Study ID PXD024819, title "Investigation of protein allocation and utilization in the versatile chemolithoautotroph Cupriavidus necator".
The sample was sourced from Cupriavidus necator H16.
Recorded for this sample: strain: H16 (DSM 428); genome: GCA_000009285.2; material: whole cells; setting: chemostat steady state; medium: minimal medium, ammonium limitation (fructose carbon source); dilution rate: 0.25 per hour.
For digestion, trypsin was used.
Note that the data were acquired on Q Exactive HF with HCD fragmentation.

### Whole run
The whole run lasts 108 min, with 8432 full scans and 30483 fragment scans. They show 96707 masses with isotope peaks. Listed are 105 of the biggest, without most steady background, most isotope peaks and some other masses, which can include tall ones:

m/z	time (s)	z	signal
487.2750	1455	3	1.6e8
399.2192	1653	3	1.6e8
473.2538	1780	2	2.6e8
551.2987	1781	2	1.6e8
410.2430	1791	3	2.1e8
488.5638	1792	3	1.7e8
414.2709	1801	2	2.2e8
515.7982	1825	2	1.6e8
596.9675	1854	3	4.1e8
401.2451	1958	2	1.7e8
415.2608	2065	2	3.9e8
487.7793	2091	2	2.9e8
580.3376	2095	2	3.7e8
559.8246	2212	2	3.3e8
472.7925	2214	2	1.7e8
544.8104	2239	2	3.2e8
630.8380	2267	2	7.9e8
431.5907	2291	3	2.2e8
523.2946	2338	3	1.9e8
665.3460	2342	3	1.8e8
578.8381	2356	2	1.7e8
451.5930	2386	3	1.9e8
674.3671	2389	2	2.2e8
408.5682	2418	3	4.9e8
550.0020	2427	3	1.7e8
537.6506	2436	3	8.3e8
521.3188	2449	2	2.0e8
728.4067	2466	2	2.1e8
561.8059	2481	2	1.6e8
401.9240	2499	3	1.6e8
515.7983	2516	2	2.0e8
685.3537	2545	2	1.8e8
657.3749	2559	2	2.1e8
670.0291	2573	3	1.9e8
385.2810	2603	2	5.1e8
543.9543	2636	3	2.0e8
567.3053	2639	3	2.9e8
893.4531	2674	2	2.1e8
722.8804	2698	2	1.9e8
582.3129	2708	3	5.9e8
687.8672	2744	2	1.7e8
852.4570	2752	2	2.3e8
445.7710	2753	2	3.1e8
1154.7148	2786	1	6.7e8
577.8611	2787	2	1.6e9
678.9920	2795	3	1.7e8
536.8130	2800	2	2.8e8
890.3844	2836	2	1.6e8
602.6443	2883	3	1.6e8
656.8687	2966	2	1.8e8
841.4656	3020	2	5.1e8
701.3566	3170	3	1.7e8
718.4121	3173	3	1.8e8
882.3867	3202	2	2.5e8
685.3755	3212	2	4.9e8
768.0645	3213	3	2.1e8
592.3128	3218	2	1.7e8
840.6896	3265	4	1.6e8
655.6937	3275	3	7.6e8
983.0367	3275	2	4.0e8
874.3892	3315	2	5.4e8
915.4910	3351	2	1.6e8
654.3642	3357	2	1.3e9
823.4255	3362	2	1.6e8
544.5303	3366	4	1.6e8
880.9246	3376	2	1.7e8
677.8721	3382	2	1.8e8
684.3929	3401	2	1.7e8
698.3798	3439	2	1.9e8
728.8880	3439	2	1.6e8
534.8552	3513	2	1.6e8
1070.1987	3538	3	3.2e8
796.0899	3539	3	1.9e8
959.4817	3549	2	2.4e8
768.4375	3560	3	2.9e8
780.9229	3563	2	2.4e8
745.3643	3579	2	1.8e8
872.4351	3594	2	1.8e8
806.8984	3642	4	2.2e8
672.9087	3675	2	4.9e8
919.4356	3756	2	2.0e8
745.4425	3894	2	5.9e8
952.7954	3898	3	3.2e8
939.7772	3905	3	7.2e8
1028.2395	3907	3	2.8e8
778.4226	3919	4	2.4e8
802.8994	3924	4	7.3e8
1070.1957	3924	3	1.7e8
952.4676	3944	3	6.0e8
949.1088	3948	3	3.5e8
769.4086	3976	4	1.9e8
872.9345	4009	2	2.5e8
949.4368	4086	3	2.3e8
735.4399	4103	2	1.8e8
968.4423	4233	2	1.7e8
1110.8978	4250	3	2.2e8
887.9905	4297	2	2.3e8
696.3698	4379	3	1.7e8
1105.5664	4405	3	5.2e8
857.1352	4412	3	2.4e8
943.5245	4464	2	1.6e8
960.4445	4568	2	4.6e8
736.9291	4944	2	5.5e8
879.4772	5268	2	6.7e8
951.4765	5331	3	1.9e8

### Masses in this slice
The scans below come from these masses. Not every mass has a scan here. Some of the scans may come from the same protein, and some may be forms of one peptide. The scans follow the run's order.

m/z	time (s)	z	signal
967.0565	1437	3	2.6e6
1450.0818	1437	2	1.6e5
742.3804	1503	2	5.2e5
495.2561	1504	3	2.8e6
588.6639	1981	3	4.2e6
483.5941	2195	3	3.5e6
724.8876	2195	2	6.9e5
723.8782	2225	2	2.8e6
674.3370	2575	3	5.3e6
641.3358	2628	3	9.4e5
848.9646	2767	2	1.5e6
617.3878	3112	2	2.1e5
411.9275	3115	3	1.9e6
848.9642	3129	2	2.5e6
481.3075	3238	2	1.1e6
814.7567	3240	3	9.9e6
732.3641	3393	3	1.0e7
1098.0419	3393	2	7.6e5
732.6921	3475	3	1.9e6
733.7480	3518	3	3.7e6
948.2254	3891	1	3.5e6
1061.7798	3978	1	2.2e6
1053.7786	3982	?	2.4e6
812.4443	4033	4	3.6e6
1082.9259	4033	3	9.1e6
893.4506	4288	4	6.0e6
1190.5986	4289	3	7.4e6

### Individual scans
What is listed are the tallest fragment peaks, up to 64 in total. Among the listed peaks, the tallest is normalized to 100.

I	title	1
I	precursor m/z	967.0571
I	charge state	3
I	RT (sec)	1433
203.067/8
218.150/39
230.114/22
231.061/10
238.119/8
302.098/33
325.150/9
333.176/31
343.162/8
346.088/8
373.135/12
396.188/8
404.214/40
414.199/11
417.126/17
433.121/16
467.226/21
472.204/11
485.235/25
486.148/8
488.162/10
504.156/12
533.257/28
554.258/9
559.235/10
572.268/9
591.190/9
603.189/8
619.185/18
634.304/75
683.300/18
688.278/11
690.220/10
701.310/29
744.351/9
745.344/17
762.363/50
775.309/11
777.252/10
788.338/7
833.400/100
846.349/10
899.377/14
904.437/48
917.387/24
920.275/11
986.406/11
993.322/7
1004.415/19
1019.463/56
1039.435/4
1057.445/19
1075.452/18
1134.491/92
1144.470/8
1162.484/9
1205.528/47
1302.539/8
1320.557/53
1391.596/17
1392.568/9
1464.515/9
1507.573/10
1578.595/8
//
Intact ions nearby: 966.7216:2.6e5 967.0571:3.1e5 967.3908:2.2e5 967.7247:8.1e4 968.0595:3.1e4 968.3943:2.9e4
Putative peptide: AASPSASESESASDDDADADDAAQTEADAK picked at isotope +1 [secure]
Fragment matches: y2 218.15; y3 333.18; y4 404.21; y5 533.26; y6 634.30; y7 762.36; y8 833.40; y9 904.44; y10 1019.46; y11 1134.49; y12 1205.53; y13 1320.56; y14 1391.60; b3 230.11; b5 414.20; b6 485.24; b7 572.27; b8 701.31; b9 788.34; b10 917.39; b11 1004.42; b12 1075.45; b13 1162.48; b16 1507.57; b17 1578.60; y7-H2O 744.35; y11-NH3²⁺ 559.24; y13-H2O 1302.54; b5-H2O 396.19; b6-H2O 467.23; b7-H2O 554.26; b8-H2O 683.30; b10-H2O 899.38; b11-H2O 986.41; b12-H2O 1057.45; b13-H2O 1144.47; internal SD 203.07; internal DD 231.06; internal DDA 302.10; internal ASPS 343.16; internal DDD 346.09; internal DADA 373.14; internal DDDA 417.13; internal SDDD 433.12; internal PSASE 472.20

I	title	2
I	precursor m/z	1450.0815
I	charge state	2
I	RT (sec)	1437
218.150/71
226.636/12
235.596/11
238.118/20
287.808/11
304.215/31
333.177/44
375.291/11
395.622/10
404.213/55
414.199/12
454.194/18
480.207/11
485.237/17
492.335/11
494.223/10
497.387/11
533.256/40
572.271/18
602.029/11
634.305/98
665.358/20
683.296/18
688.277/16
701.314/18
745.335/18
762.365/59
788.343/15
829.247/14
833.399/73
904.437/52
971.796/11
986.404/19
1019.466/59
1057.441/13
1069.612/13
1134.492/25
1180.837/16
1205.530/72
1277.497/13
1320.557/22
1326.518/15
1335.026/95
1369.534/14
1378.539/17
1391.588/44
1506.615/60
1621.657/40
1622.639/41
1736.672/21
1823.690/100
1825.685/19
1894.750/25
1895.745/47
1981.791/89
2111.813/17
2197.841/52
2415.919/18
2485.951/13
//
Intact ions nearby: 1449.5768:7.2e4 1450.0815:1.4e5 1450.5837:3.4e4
Putative peptide: AASPSASESESASDDDADADDAAQTEADAK picked at isotope +1 [secure]
Fragment matches: y2 218.15; y3 333.18; y4 404.21; y5 533.26; y6 634.31; y7 762.37; y8 833.40; y9 904.44; y10 1019.47; y11 1134.49; y12 1205.53; y13 1320.56; y14 1391.59; y15 1506.62; y16 1621.66; y17 1736.67; y18 1823.69; y19 1894.75; y20 1981.79; y22 2197.84; y27²⁺ 1335.03; y28²⁺ 1378.54; b5 414.20; b6 485.24; b7 572.27; b8 701.31; b9 788.34; y7-NH3 745.34; y27-NH3²⁺ 1326.52; y28-H2O²⁺ 1369.53; b8-H2O 683.30; b11-H2O 986.40; b12-H2O 1057.44; y19+i 1895.75

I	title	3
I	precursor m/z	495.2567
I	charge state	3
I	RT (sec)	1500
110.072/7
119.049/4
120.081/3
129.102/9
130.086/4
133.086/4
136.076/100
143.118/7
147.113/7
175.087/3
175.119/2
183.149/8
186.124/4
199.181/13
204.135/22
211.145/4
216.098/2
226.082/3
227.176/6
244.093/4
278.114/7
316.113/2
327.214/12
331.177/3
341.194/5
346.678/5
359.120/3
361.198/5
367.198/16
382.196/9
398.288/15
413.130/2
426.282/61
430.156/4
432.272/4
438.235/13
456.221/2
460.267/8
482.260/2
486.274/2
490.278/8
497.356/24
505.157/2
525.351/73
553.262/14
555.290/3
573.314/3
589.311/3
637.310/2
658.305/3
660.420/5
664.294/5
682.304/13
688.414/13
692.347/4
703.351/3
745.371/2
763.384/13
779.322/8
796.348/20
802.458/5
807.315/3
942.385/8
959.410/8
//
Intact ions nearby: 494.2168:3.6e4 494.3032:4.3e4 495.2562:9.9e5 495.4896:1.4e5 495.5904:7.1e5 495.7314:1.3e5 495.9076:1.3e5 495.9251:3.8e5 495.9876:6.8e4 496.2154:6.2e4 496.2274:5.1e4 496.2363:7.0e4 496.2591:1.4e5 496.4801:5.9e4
Putative peptide: RVAVVYNEDAYGK [secure]
Fragment matches: y1 147.11; y2 204.14; y3 367.20; y4 438.24; y5 553.26; y6 682.30; y7 796.35; y8 959.41; b3 327.21; b4 426.28; b5 525.35; b6 688.41; b7 802.46; y1-H2O 129.10; y1-NH3 130.09; y2-H2O 186.12; y6-H2O 664.29; y7-NH3 779.32; y8-NH3 942.39; b2-NH3²⁺ 120.08; a4 398.29; a5 497.36; a6 660.42; internal NE-CO 216.10; internal NE-H2O 226.08; internal NE 244.09; internal YN 278.11; internal EDA 316.11; internal NED 359.12; internal NEDA 430.16; imm(Y) 136.08
Probable second peptide in the scan: RFGVEGGTGTGGQHM(+15.99)PFAR, charge 4, m/z 495.24; its peaks: y1 175.12; b3 361.20; b4 460.27; y4 490.28; b5 589.31; y5 637.31; b7 703.35

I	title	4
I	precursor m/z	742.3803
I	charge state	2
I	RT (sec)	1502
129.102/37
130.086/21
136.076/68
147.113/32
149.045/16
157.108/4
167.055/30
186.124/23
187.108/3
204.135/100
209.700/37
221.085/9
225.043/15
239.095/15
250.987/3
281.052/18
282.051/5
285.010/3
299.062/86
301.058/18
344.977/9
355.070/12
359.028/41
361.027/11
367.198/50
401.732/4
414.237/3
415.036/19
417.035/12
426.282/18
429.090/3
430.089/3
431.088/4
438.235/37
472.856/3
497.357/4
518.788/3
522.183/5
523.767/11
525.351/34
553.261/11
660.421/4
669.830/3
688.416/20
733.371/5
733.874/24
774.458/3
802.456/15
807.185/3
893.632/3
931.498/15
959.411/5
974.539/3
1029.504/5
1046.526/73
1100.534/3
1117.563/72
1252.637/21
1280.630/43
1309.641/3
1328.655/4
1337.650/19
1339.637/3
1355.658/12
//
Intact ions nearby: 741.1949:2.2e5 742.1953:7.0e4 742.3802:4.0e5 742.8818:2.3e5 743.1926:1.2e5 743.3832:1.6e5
The same neutral mass as scan 3, in a different charge state and at about the same time. The peaks in common include that scan's b6, b7, y1, y2, y3, y4, y5 and y8.
Putative peptide: RVAVVYNEDAYGK [secure]
Fragment matches: y1 147.11; y2 204.14; y3 367.20; y4 438.24; y5 553.26; y8 959.41; b4 426.28; b5 525.35; b6 688.42; b7 802.46; b7²⁺ 401.73; b8 931.50; b9 1046.53; b9²⁺ 523.77; b10 1117.56; b11 1280.63; b12 1337.65; y1-H2O 129.10; y1-NH3 130.09; y2-H2O 186.12; y2-NH3 187.11; y12-H2O 1309.64; b9-NH3 1029.50; b10-NH3 1100.53; a5 497.36; a6 660.42; a7 774.46; a11 1252.64; prec-H2O²⁺ 733.37; prec-NH3²⁺ 733.87; internal YNED 522.18; imm(Y) 136.08

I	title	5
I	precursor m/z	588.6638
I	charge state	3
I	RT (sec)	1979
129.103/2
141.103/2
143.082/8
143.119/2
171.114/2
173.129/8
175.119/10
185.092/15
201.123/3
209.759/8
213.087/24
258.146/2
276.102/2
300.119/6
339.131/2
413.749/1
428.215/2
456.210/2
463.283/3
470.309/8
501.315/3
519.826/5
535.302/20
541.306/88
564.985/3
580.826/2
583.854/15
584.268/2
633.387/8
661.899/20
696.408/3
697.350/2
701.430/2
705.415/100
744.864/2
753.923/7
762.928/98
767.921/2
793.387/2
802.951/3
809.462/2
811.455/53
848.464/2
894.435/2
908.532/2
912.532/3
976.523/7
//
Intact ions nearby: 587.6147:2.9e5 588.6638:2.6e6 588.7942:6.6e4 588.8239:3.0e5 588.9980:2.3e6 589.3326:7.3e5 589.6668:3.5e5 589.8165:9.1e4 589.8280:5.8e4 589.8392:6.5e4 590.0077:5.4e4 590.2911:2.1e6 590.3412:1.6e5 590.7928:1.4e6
Putative peptide: AAPDSGVQIVAREPVVR [secure]
Fragment matches: y1 175.12; y4 470.31; y7²⁺ 413.75; y8²⁺ 463.28; y9²⁺ 519.83; y10²⁺ 583.85; y11²⁺ 633.39; y12²⁺ 661.90; y13²⁺ 705.42; y14²⁺ 762.93; y15²⁺ 811.46; y15³⁺ 541.31; y16³⁺ 564.99; b2 143.08; y7-NH3 809.46; y8-NH3 908.53; y13-H2O²⁺ 696.41; y14-H2O²⁺ 753.92; internal VA-CO 143.12; internal VA 171.11; internal PD-CO 185.09; internal PD 213.09; internal PDS 300.12; internal PDSGV 456.21; internal PDSGVQ 584.27
Probable second peptide in the scan: TVGAM(+15.99)LSGVVAR, charge 2, m/z 588.82; its peaks: b2 201.12; b3 258.15; y5 501.32; y7 701.43; y8 848.46; y10 976.52

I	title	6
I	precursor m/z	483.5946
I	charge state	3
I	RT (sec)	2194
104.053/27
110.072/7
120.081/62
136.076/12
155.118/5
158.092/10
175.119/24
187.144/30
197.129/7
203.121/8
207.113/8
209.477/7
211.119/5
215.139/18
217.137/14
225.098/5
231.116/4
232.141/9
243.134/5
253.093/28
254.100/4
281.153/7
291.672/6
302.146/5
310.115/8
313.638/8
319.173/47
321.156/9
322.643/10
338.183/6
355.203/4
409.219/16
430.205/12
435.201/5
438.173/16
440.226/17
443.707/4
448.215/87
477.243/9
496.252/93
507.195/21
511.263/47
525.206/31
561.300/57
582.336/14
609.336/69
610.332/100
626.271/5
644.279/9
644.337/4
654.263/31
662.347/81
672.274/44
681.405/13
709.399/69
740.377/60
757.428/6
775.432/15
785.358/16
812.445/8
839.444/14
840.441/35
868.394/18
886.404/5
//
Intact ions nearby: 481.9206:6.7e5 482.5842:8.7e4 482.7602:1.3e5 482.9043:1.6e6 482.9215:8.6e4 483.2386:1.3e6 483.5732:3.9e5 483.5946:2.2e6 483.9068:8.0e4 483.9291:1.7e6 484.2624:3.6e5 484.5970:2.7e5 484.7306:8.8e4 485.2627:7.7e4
Putative peptide: ARPDAVVMISAYR [secure]
Fragment matches: y1 175.12; y2 338.18; y3 409.22; y4 496.25; y5 609.34; y6 740.38; y7 839.44; b4 440.23; b5 511.26; b6 610.33; b7 709.40; b7²⁺ 355.20; b8 840.44; y1-NH3 158.09; y2-NH3 321.16; b2-NH3 211.12; a6 582.34; a7 681.41; a8 812.45; internal VM-CO 203.12; internal VM 231.12; imm(M) 104.05; imm(Y) 136.08
Probable second peptide in the scan: DHGQSFLTLESGR, charge 3, m/z 482.90; its peaks: y2 232.14; b2 253.09; b3 310.12; y3 319.17; b4 438.17; y4 448.22; b5 525.21; y5 561.30; y6 662.35; b6 672.27; y7 775.43; b7 785.36; b8 886.40

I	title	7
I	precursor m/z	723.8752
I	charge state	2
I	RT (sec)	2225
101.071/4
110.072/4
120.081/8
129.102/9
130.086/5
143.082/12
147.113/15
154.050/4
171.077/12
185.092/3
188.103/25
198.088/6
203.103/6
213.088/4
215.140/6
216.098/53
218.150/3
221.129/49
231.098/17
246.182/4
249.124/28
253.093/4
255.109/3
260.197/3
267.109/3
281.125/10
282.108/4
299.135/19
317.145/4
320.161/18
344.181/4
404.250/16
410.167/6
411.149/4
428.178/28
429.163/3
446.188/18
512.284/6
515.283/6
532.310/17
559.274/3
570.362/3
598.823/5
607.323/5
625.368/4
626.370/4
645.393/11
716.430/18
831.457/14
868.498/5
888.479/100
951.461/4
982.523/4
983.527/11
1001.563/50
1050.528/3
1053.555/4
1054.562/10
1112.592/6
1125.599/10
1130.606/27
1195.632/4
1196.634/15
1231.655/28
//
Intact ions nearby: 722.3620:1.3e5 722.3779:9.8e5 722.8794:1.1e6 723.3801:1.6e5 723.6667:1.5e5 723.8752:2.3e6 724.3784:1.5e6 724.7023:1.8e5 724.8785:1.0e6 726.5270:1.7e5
Putative peptide: NTTEIGDAIQGSIK [secure]
Fragment matches: y1 147.11; y2 260.20; y4 404.25; y5 532.31; y6 645.39; y7 716.43; y8 831.46; y9 888.48; y10 1001.56; y11 1130.61; y12 1231.66; b2 216.10; b3 317.15; b4 446.19; b5 559.27; y1-H2O 129.10; y1-NH3 130.09; y5-NH3 515.28; y11-H2O 1112.59; y12-H2O²⁺ 607.32; b2-H2O 198.09; b3-H2O 299.14; b4-H2O 428.18; b4-NH3 429.16; a2 188.10; internal TT-H2O 185.09; internal TT 203.10; internal TE-H2O 213.09; internal TE 231.10; internal TEI 344.18; imm(Q) 101.07
Probable second peptide in the scan: TFAAADLELHEVK, charge 2, m/z 722.38; its peaks: y2 246.18; b2 249.12; b3 320.16; y4 512.28; y5 625.37; y8 982.52; y9 1053.56; y11 1195.63

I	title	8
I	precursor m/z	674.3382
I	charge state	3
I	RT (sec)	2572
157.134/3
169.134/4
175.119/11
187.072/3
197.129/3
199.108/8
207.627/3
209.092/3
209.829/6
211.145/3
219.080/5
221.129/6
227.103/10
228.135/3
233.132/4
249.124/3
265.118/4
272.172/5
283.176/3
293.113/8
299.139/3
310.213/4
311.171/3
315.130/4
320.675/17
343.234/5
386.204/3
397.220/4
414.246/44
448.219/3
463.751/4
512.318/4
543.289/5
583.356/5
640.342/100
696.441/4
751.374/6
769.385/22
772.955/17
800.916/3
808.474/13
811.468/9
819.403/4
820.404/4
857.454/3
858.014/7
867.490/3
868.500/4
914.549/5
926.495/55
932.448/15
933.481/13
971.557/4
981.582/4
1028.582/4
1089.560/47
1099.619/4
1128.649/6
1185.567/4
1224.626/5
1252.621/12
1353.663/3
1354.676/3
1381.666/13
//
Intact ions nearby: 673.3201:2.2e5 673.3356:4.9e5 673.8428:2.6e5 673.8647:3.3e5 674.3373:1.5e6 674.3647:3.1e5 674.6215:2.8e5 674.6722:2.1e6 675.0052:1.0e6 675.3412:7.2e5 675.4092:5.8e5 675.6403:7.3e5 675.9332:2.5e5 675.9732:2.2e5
Putative peptide: IRLEALDDYYEPEPAAR [secure]
Fragment matches: y1 175.12; y4 414.25; y4²⁺ 207.63; y5 543.29; y6 640.34; y6²⁺ 320.68; y7 769.39; y8 932.45; b4 512.32; b5 583.36; b6 696.44; b7 811.47; b8 926.50; b8²⁺ 463.75; b9 1089.56; b10 1252.62; b11 1381.67; y4-NH3 397.22; y7-H2O 751.37; b5-H2O²⁺ 283.18; a10 1224.63; a11 1353.66; internal EP-CO 199.11; internal EP-H2O 209.09; internal EP 227.10; internal YE-CO 265.12; internal YE 293.11; a11+i 1354.68

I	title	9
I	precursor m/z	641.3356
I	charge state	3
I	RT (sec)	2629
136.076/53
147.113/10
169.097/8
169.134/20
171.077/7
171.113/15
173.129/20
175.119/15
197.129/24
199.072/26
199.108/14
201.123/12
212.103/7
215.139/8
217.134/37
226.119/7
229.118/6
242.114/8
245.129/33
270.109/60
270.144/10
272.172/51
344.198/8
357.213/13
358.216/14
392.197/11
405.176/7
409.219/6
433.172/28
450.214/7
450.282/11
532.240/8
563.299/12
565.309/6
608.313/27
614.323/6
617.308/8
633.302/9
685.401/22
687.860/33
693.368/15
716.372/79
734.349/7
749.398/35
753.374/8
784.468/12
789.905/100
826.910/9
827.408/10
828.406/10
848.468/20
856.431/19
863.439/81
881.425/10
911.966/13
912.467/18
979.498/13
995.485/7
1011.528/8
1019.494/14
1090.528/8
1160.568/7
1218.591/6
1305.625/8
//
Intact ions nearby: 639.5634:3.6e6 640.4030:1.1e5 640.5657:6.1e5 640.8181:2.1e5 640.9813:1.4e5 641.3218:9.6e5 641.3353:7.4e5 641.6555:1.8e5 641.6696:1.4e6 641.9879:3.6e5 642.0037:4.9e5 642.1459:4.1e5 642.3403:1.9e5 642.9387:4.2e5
Putative peptide: VPFFGPYTGAQSLREPR [probable]
Fragment matches: y1 175.12; y2 272.17; y12²⁺ 687.86; y13²⁺ 716.37; y14²⁺ 789.91; y15²⁺ 863.44; y16²⁺ 911.97; y16³⁺ 608.31; b2 197.13; b3 344.20; b10-H2O 1019.49; a2 169.13; internal SL-CO 173.13; internal SL 201.12; internal PF-CO 217.13; internal PF 245.13; internal PFF 392.20; imm(Y) 136.08; y16²⁺+i 912.47

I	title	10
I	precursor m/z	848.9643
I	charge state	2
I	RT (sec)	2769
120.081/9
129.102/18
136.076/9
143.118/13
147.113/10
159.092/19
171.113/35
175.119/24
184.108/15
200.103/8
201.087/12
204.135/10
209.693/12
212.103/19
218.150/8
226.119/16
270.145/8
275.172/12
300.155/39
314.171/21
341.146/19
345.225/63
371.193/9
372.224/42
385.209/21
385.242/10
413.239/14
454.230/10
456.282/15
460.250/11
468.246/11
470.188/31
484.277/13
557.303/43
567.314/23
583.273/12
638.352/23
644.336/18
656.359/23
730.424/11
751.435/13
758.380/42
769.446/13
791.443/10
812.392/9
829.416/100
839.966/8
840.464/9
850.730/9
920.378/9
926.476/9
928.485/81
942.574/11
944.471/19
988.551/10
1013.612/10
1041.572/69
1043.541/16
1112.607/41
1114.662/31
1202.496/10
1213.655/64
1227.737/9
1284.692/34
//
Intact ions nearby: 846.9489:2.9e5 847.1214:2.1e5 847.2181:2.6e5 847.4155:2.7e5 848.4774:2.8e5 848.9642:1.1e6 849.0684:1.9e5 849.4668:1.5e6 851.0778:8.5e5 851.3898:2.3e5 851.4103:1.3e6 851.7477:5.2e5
Putative peptide: ITDVINIGIGGSDLGPR [probable]
Fragment matches: y1 175.12; y5 557.30; y6 644.34; y8 758.38; y10 928.49; y11 1041.57; b6 656.36; b7 769.45; b6-H2O 638.35; b7-H2O 751.44; prec-H2O²⁺ 839.97; prec-H2O²⁺+i 840.46

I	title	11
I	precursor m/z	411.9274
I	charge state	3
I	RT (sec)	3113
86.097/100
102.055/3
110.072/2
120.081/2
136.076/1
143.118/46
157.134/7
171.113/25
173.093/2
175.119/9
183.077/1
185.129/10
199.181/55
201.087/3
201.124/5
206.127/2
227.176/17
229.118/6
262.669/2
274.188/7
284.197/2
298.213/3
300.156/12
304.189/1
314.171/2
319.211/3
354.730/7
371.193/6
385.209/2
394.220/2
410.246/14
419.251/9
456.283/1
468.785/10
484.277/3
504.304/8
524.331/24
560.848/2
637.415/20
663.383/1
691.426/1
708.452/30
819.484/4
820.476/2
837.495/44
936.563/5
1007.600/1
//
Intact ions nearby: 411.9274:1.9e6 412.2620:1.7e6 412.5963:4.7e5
Putative peptide: LLAVEALLHVR [secure]
Fragment matches: y1 175.12; y2 274.19; y3²⁺ 206.13; y4 524.33; y4²⁺ 262.67; y5 637.42; y5²⁺ 319.21; y6 708.45; y6²⁺ 354.73; y7 837.50; y7²⁺ 419.25; y8 936.56; y8²⁺ 468.79; y9 1007.60; y9²⁺ 504.30; y10²⁺ 560.85; b2 227.18; b3 298.21; y3-NH3 394.22; y6-NH3 691.43; y7-H2O 819.48; y7-NH3 820.48; y7-H2O²⁺ 410.25; a2 199.18; internal AV-CO 143.12; internal LA-CO 157.13; internal AV 171.11; internal EA-CO 173.09; internal EA-H2O 183.08; internal LA 185.13; internal EA 201.09; internal VE-CO 201.12; internal VE 229.12; internal LAV 284.20; internal AVE 300.16; internal EAL 314.17; internal AVEA 371.19; imm(L/I) 86.10; imm(E) 102.06; imm(H) 110.07

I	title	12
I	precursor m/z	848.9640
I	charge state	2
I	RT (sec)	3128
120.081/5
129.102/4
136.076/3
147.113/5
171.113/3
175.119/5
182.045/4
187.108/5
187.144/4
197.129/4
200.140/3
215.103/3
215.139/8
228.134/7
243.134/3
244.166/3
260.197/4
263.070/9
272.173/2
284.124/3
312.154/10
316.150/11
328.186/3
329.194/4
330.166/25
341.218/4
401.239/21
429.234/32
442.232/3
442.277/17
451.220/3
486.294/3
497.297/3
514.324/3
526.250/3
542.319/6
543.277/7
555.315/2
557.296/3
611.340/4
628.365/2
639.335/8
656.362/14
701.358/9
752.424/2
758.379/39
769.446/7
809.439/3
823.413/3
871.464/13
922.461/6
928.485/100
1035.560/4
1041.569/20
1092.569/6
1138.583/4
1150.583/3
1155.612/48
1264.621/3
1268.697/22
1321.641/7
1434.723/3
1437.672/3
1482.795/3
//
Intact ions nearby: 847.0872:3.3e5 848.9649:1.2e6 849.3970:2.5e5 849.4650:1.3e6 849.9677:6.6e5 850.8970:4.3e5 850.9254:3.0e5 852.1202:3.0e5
Same precursor as scan 10, but 6 min later. Recurring here: that scan's b6, b7, y1, y8, y10 and y11.
Putative peptide: ITDVINIGIGGSDLGPR [secure]
Fragment matches: y1 175.12; y2 272.17; y3 329.19; y4 442.28; y7 701.36; y8 758.38; y9 871.46; y10 928.49; y11 1041.57; y12 1155.61; y13 1268.70; y15 1482.80; b2 215.14; b3 330.17; b4 429.23; b5 542.32; b6 656.36; b7 769.45; y12-NH3 1138.58; b2-H2O 197.13; b3-H2O 312.15; b6-NH3 639.34; b7-NH3 752.42; b8-NH3 809.44; a2 187.14; a4 401.24; a5 514.32; a6 628.37; internal IG 171.11; internal DV-CO 187.11; internal IN-CO 200.14; internal DV 215.10; internal IN 228.13; internal TDV 316.15; internal DVI 328.19; internal INI 341.22; internal DVIN 442.23

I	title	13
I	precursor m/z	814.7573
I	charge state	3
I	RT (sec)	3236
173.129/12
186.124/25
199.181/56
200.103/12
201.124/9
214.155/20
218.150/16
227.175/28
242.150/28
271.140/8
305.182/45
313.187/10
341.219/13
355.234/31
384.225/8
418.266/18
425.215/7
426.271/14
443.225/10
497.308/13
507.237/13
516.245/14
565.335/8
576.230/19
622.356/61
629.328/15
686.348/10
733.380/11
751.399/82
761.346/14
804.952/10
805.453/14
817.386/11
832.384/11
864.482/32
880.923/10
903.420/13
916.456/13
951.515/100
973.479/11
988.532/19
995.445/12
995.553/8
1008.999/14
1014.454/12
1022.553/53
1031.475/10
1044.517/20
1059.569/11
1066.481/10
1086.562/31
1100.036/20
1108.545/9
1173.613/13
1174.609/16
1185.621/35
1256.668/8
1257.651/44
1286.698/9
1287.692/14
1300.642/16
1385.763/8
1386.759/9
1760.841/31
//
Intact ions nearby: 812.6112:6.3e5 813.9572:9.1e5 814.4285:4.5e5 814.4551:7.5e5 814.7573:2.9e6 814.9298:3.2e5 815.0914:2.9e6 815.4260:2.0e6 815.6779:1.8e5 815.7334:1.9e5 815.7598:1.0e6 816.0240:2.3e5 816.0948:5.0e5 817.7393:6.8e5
Putative peptide: LLQAAGKPSEFDYASIEGFISAK [secure]
Fragment matches: y2 218.15; y3 305.18; y4 418.27; y5 565.34; y6 622.36; y7 751.40; y8 864.48; y9 951.52; y10 1022.55; y11 1185.62; y12 1300.64; y16 1760.84; y16²⁺ 880.92; y18²⁺ 973.48; y19²⁺ 1009.00; y20²⁺ 1044.52; y21²⁺ 1108.55; b2 227.18; b3 355.23; b4 426.27; b5 497.31; b10 995.55; b12 1257.65; b12²⁺ 629.33; y2-NH3 201.12; y21-NH3²⁺ 1100.04; a2 199.18; internal GK 186.12; internal QA 200.10; internal QAA 271.14; internal LQA 313.19; internal LQAA 384.23; internal PSEFD 576.23
Probable second peptide in the scan: QIVLNAGEEASVVVAK, charge 2, m/z 813.96; its peaks: b2 242.15; b3 341.22; y10 988.53; y11 1059.57; y12 1173.61; y13 1286.70; y14 1385.76

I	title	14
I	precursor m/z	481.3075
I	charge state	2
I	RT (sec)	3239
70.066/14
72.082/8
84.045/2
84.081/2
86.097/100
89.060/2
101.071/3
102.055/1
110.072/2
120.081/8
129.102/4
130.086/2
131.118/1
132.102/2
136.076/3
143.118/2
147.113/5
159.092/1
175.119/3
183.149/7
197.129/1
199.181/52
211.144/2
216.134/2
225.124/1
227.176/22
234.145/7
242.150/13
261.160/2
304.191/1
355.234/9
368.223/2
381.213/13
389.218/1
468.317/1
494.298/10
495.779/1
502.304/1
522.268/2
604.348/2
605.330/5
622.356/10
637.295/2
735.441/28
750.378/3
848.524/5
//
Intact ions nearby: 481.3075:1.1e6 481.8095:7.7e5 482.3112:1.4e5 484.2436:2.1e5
Putative peptide: LLLQIFSK [secure]
Fragment matches: y1 147.11; y2 234.15; y3 381.21; y4 494.30; y5 622.36; y6 735.44; y6²⁺ 368.22; y7 848.52; b2 227.18; b4 468.32; y1-H2O 129.10; y1-NH3 130.09; y2-H2O 216.13; y5-H2O 604.35; y5-NH3 605.33; a2 199.18; internal LQ 242.15; internal IF 261.16; internal LLQ 355.23; internal QIF 389.22; internal LQIF 502.30; imm(Q-NH3) 84.05; imm(K-NH3) 84.08; imm(L/I) 86.10; imm(Q) 101.07; imm(F) 120.08

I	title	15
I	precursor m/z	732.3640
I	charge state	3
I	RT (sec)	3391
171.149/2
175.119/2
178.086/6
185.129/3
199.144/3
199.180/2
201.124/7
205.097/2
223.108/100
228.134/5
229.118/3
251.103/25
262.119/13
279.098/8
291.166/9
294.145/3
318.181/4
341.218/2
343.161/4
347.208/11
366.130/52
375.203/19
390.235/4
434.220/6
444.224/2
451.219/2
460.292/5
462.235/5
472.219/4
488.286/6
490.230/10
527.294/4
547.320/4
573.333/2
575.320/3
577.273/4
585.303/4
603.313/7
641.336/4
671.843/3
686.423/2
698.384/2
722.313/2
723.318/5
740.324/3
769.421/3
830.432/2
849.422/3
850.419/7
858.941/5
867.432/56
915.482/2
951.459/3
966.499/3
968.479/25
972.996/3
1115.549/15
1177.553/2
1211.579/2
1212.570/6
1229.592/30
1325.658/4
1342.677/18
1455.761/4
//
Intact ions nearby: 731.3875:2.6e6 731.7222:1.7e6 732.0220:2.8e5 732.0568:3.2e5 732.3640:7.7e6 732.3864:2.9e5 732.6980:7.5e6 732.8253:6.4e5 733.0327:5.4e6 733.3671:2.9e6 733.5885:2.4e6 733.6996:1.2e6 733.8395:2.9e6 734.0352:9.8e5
Putative peptide: SYDLGGFIINFTPENHVGSK [secure]
Fragment matches: y3 291.17; y4 390.24; y5 527.29; y6 641.34; y8 867.43; y8²⁺ 434.22; y9 968.48; y10 1115.55; y11 1229.59; y12 1342.68; y12²⁺ 671.84; y13 1455.76; y15²⁺ 830.43; y16²⁺ 858.94; y17²⁺ 915.48; y18²⁺ 973.00; b2 251.10; b3 366.13; b7 740.32; b9 966.50; y8-H2O 849.42; y9-NH3 951.46; y11-H2O 1211.58; y11-NH3 1212.57; y12-NH3 1325.66; b7-H2O 722.31; a2 223.11; internal DL-CO 201.12; internal GF 205.10; internal IN 228.13; internal DL 229.12; internal NF 262.12; internal YD 279.10; internal GFI 318.18; internal IIN 341.22; internal DLGG 343.16; internal INF 375.20; internal FIIN 488.29; internal PENHV 577.27

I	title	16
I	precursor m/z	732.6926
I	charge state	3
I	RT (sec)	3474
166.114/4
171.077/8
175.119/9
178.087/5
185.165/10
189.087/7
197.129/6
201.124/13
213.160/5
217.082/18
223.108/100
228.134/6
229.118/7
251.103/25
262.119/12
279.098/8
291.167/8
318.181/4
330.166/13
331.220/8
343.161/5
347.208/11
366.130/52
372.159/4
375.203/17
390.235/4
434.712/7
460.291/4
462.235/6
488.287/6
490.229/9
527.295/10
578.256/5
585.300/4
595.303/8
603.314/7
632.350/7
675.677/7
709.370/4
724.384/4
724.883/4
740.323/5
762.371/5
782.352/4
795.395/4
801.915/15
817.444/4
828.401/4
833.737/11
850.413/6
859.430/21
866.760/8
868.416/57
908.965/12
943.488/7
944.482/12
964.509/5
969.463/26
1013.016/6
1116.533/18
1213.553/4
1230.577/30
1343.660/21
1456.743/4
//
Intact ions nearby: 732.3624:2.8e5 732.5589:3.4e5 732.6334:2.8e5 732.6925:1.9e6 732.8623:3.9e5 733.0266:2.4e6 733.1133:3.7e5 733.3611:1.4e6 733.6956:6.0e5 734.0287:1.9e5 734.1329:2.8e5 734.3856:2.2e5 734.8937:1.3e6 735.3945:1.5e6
Against scan 15, the neutral mass is about 0.99 Da heavier. The peaks in common include that scan's b2, b3, b7, y3, y4 and y5. Shifted by that mass, divided by the ion's charge: scan 15's y8 to 868.42, y8²⁺ to 434.71, y9 to 969.46, y10 to 1116.53, y11 to 1230.58.
Putative peptide: SYDLGGFIINFTPEN(+0.98)HVGSK [probable]
Fragment matches: y3 291.17; y4 390.24; y5 527.30; y8 868.42; y8²⁺ 434.71; y9 969.46; y10 1116.53; y11 1230.58; y12 1343.66; y13 1456.74; y16²⁺ 859.43; b2 251.10; b3 366.13; b7 740.32; y8-H2O 850.41; y11-NH3 1213.55; a2 223.11; internal DL-CO 201.12; internal IN 228.13; internal DL 229.12; internal NF 262.12; internal YD 279.10; internal GFI 318.18; internal DLGG 343.16; internal INF 375.20; internal FIIN 488.29; internal PEN(+0.98)HV 578.26

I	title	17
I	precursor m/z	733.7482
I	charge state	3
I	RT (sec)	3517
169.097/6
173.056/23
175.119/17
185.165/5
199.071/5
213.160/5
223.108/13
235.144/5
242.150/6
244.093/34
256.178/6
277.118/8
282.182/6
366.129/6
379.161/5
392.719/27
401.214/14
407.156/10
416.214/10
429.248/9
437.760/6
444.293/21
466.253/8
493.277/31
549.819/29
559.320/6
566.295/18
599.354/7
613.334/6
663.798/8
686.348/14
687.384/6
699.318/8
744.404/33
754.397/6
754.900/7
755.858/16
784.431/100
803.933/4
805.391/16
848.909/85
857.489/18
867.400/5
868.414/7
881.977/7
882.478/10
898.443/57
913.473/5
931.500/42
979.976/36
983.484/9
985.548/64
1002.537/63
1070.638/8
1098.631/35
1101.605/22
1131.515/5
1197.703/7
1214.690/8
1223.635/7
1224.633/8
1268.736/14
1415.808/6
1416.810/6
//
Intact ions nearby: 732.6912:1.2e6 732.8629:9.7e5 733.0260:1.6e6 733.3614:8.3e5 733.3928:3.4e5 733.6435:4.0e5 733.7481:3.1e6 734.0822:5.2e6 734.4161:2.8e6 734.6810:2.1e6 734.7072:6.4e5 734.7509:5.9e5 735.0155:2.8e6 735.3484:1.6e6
Putative peptide: VRPYLDLQLVAFPQDGVLR [secure]
Fragment matches: y1 175.12; y4 444.29; y5 559.32; y6 687.38; y7 784.43; y7²⁺ 392.72; y8 931.50; y8²⁺ 466.25; y9 1002.54; y10 1101.61; y11 1214.69; b2 256.18; b6 744.40; b7 857.49; b7²⁺ 429.25; b8 985.55; b8²⁺ 493.28; b9 1098.63; b9²⁺ 549.82; b10 1197.70; b10²⁺ 599.35; b11 1268.74; b12 1415.81; a9 1070.64; internal LV-CO 185.17; internal LV 213.16; internal LQ 242.15; b12+i 1416.81
Probable second peptide in the scan: DGAYVSVIAGMRDWDEYVR, charge 3, m/z 734.68; its peaks: b2 173.06; b3 244.09; b4 407.16; y4 566.30; y6 867.40

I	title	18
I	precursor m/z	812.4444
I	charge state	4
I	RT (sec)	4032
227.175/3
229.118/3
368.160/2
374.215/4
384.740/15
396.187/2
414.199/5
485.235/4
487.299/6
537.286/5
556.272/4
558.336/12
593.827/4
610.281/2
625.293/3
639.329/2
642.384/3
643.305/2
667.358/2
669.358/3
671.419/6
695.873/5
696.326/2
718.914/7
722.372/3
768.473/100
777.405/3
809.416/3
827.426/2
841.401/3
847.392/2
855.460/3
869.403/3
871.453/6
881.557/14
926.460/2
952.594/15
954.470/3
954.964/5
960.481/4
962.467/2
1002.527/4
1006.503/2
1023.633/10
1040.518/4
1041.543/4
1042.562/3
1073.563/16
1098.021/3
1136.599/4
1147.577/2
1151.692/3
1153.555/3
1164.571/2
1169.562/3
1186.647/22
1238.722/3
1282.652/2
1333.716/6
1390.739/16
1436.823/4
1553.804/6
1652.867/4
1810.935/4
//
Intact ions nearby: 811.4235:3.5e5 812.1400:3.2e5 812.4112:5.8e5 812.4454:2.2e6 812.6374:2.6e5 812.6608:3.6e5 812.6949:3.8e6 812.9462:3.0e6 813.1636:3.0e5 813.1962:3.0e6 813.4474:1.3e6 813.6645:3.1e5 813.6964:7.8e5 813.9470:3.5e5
Putative peptide: LIEEDRVFALFGYVGTPTSQAALPLAIQAR [secure]
Fragment matches: y3 374.22; y4 487.30; y5 558.34; y6 671.42; y7 768.47; y7²⁺ 384.74; y8 881.56; y9 952.59; y10 1023.63; y11 1151.69; y12 1238.72; y14 1436.82; y14²⁺ 718.91; b2 227.18; b7 855.46; b8 1002.53; b9 1073.56; b9²⁺ 537.29; b10 1186.65; b10²⁺ 593.83; b11 1333.72; b11²⁺ 667.36; b12 1390.74; b12²⁺ 695.87; b13 1553.80; b13²⁺ 777.41; b14 1652.87; b16 1810.94; internal FGY 368.16; internal PTSQ 414.20; internal PTSQA 485.24; internal PTSQAA 556.27

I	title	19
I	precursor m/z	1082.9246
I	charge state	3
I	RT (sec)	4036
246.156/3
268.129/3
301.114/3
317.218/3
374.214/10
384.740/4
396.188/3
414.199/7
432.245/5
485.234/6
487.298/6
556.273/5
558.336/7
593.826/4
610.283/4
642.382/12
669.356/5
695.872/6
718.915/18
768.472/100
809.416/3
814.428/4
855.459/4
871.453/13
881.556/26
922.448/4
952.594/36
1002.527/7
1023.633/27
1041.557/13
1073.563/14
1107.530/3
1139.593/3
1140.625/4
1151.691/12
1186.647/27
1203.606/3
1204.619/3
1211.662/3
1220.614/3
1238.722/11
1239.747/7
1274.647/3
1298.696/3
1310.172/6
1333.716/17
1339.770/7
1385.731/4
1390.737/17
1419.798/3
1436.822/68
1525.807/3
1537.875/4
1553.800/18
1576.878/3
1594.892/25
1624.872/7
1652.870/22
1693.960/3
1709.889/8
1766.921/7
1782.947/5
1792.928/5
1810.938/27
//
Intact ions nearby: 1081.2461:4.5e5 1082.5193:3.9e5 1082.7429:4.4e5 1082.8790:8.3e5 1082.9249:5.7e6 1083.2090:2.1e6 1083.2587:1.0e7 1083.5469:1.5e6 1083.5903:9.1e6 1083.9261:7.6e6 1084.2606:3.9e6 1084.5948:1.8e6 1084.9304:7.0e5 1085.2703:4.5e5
Same neutral mass as scan 18, in a different charge state and at about the same time. Recurring here: scan 18's y7²⁺, y8, y9, y10, y11, y12, y14 and y14²⁺.
Putative peptide: LIEEDRVFALFGYVGTPTSQAALPLAIQAR [secure]
Fragment matches: y2 246.16; y3 374.21; y4 487.30; y5 558.34; y7 768.47; y7²⁺ 384.74; y8 881.56; y9 952.59; y10 1023.63; y11 1151.69; y12 1238.72; y13 1339.77; y14 1436.82; y14²⁺ 718.92; y15 1537.88; y16 1594.89; y17 1693.96; b7 855.46; b8 1002.53; b9 1073.56; b10 1186.65; b10²⁺ 593.83; b11 1333.72; b12 1390.74; b12²⁺ 695.87; b13 1553.80; b14 1652.87; b15 1709.89; b16 1810.94; y14-NH3 1419.80; y16-H2O 1576.88; b16-H2O 1792.93; a13 1525.81; a14 1624.87; a16 1782.95; internal PTSQ 414.20; internal PTSQA 485.23; internal PTSQAA 556.27

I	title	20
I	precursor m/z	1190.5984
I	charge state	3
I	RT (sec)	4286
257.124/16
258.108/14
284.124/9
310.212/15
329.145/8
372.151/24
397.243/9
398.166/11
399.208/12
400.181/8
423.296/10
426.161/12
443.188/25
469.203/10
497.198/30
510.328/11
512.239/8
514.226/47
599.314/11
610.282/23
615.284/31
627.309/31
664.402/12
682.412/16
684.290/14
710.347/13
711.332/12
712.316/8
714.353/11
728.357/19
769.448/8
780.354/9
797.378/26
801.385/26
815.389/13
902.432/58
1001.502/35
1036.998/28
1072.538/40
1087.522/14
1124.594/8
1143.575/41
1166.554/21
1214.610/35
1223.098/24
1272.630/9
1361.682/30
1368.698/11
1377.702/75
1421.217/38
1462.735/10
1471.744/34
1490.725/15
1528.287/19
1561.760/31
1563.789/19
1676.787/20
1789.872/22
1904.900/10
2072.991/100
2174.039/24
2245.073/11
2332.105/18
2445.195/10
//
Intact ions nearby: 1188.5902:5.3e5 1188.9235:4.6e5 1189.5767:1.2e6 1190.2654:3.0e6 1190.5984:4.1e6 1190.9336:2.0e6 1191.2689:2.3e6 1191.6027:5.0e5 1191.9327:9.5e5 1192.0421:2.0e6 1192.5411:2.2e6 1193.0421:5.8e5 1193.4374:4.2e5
Putative peptide: NAADAALTSPLVLSATPADLDAEFAAAVTSVSESHR picked at isotope +1 [secure]
Fragment matches: y3 399.21; y5 615.28; y6 714.35; y7 801.39; y8 902.43; y9 1001.50; y10 1072.54; y11 1143.58; y12 1214.61; y13 1361.68; y14 1490.73; y15 1561.76; y16 1676.79; y17 1789.87; y18 1904.90; y20 2072.99; y20²⁺ 1037.00; y21 2174.04; y21²⁺ 1087.52; y22 2245.07; y23 2332.11; y23²⁺ 1166.55; y24 2445.20; y24²⁺ 1223.10; y25²⁺ 1272.63; y27²⁺ 1377.70; y28²⁺ 1421.22; y29²⁺ 1471.74; y30²⁺ 1528.29; y31²⁺ 1563.79; b3 257.12; b4 372.15; b5 443.19; b6 514.23; b7 627.31; b8 728.36; b9 815.39; b12 1124.59; y27-H2O²⁺ 1368.70; y29-H2O²⁺ 1462.74; b5-NH3 426.16; b6-NH3 497.20; b7-NH3 610.28; b8-H2O 710.35; b8-NH3 711.33; b9-H2O 797.38; a7 599.31; internal AAD 258.11; internal PAD 284.12; internal PLV 310.21; internal AADA 329.15; internal SPLV 397.24; internal PLVL 423.30; internal PLVLS 510.33; internal PADLD 512.24

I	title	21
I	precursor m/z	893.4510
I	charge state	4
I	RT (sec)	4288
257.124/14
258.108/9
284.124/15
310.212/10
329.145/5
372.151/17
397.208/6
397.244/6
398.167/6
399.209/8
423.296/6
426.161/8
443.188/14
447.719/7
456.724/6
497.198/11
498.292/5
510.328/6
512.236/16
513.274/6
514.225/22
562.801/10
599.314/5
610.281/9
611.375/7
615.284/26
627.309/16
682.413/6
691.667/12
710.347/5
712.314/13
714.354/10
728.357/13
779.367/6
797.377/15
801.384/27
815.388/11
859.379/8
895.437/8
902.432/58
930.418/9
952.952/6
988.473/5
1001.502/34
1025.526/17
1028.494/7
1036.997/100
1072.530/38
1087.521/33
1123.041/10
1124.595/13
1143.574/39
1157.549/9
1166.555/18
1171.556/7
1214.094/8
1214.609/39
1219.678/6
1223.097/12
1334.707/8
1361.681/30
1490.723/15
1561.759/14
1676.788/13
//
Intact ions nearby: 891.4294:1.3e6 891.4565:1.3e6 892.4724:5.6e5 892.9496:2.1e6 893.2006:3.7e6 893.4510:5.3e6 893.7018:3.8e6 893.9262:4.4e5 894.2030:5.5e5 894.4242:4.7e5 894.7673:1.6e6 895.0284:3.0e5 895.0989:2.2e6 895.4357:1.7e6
Putative peptide: NAADAALTSPLVLSATPADLDAEFAAAVTSVSESHR picked at isotope +2 [secure]
Fragment matches: y3 399.21; y5 615.28; y6 714.35; y7 801.38; y8 902.43; y9 1001.50; y10 1072.53; y11 1143.57; y12 1214.61; y13 1361.68; y14 1490.72; y15 1561.76; y16 1676.79; y17²⁺ 895.44; y18²⁺ 952.95; y19²⁺ 988.47; y20²⁺ 1037.00; y20³⁺ 691.67; y21²⁺ 1087.52; y22²⁺ 1123.04; y23²⁺ 1166.56; y24²⁺ 1223.10; b3 257.12; b4 372.15; b5 443.19; b6 514.23; b7 627.31; b8 728.36; b9 815.39; b11 1025.53; b12 1124.60; y23-H2O²⁺ 1157.55; y24-H2O²⁺ 1214.09; b5-NH3 426.16; b6-NH3 497.20; b7-NH3 610.28; b8-H2O 710.35; b9-H2O 797.38; b13-H2O 1219.68; a7 599.31; internal AAD 258.11; internal PAD 284.12; internal PLV 310.21; internal AADA 329.15; internal PADL 397.21; internal SPLV 397.24; internal PLVL 423.30; internal PLVLS 510.33; internal PADLD 512.24

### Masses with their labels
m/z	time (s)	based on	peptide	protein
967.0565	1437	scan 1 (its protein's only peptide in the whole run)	AASPSASESESASDDDADADDAAQTEADAK picked at isotope +1	PHG311 (rests on one peptide)
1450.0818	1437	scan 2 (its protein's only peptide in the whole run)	AASPSASESESASDDDADADDAAQTEADAK picked at isotope +1	PHG311 (rests on one peptide)
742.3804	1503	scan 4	RVAVVYNEDAYGK	ABC transporter permease (Q0K6K4)
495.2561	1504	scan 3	RVAVVYNEDAYGK	ABC transporter permease (Q0K6K4)
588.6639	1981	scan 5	AAPDSGVQIVAREPVVR	ABC transporter permease (Q0K6K4)
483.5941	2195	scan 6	ARPDAVVMISAYR	ABC transporter permease (Q0K6K4)
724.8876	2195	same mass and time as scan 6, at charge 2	ARPDAVVMISAYR	ABC transporter permease (Q0K6K4)
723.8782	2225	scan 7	NTTEIGDAIQGSIK	ABC transporter permease (Q0K6K4)
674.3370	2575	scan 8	IRLEALDDYYEPEPAAR	ABC transporter permease (Q0K6K4)
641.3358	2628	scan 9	VPFFGPYTGAQSLREPR	ABC transporter permease (Q0K6K4)
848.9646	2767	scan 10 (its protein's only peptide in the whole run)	ITDVINIGIGGSDLGPR	pgi (rests on one peptide)
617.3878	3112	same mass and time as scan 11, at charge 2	LLAVEALLHVR	codA
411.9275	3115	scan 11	LLAVEALLHVR	codA
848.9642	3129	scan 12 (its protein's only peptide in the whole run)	ITDVINIGIGGSDLGPR	pgi (rests on one peptide)
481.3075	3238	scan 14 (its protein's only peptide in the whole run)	LLLQIFSK	hpd (rests on one peptide)
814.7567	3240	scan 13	LLQAAGKPSEFDYASIEGFISAK	ABC transporter permease (Q0K6K4)
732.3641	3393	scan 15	SYDLGGFIINFTPENHVGSK	ABC transporter permease (Q0K6K4)
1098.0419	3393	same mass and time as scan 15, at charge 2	SYDLGGFIINFTPENHVGSK	ABC transporter permease (Q0K6K4)
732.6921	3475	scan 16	SYDLGGFIINFTPEN(+0.98)HVGSK	ABC transporter permease (Q0K6K4)
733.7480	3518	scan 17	VRPYLDLQLVAFPQDGVLR	codA
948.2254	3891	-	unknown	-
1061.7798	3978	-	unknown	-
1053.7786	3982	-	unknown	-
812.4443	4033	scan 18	LIEEDRVFALFGYVGTPTSQAALPLAIQAR	ABC transporter permease (Q0K6K4)
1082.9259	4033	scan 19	LIEEDRVFALFGYVGTPTSQAALPLAIQAR	ABC transporter permease (Q0K6K4)
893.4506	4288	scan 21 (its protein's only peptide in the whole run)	NAADAALTSPLVLSATPADLDAEFAAAVTSVSESHR picked at isotope +2	PHG311 (rests on one peptide)
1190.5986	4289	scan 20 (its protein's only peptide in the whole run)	NAADAALTSPLVLSATPADLDAEFAAAVTSVSESHR picked at isotope +1	PHG311 (rests on one peptide)

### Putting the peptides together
- Scans 1, 2, 20 and 21: 2 peptides of PRTRC system protein E (PHG311, Q7WX31). These scans cover residues 36-71 and 102-131 of its 146 residues.
- Scans 3, 4, 5, 6, 7, 8, 9, 13, 15, 16, 18 and 19: 9 peptides of ABC transporter permease (H16_A3293, Q0K6K4). These scans cover residues 91-107, 112-158, 187-199, 211-254, 317-339 and 366-385 of its 400 residues.
- Scans 11 and 17: 2 peptides of Cytosine deaminase (codA, Q0K0U6). These scans cover residues 126-136 and 139-157 of its 428 residues.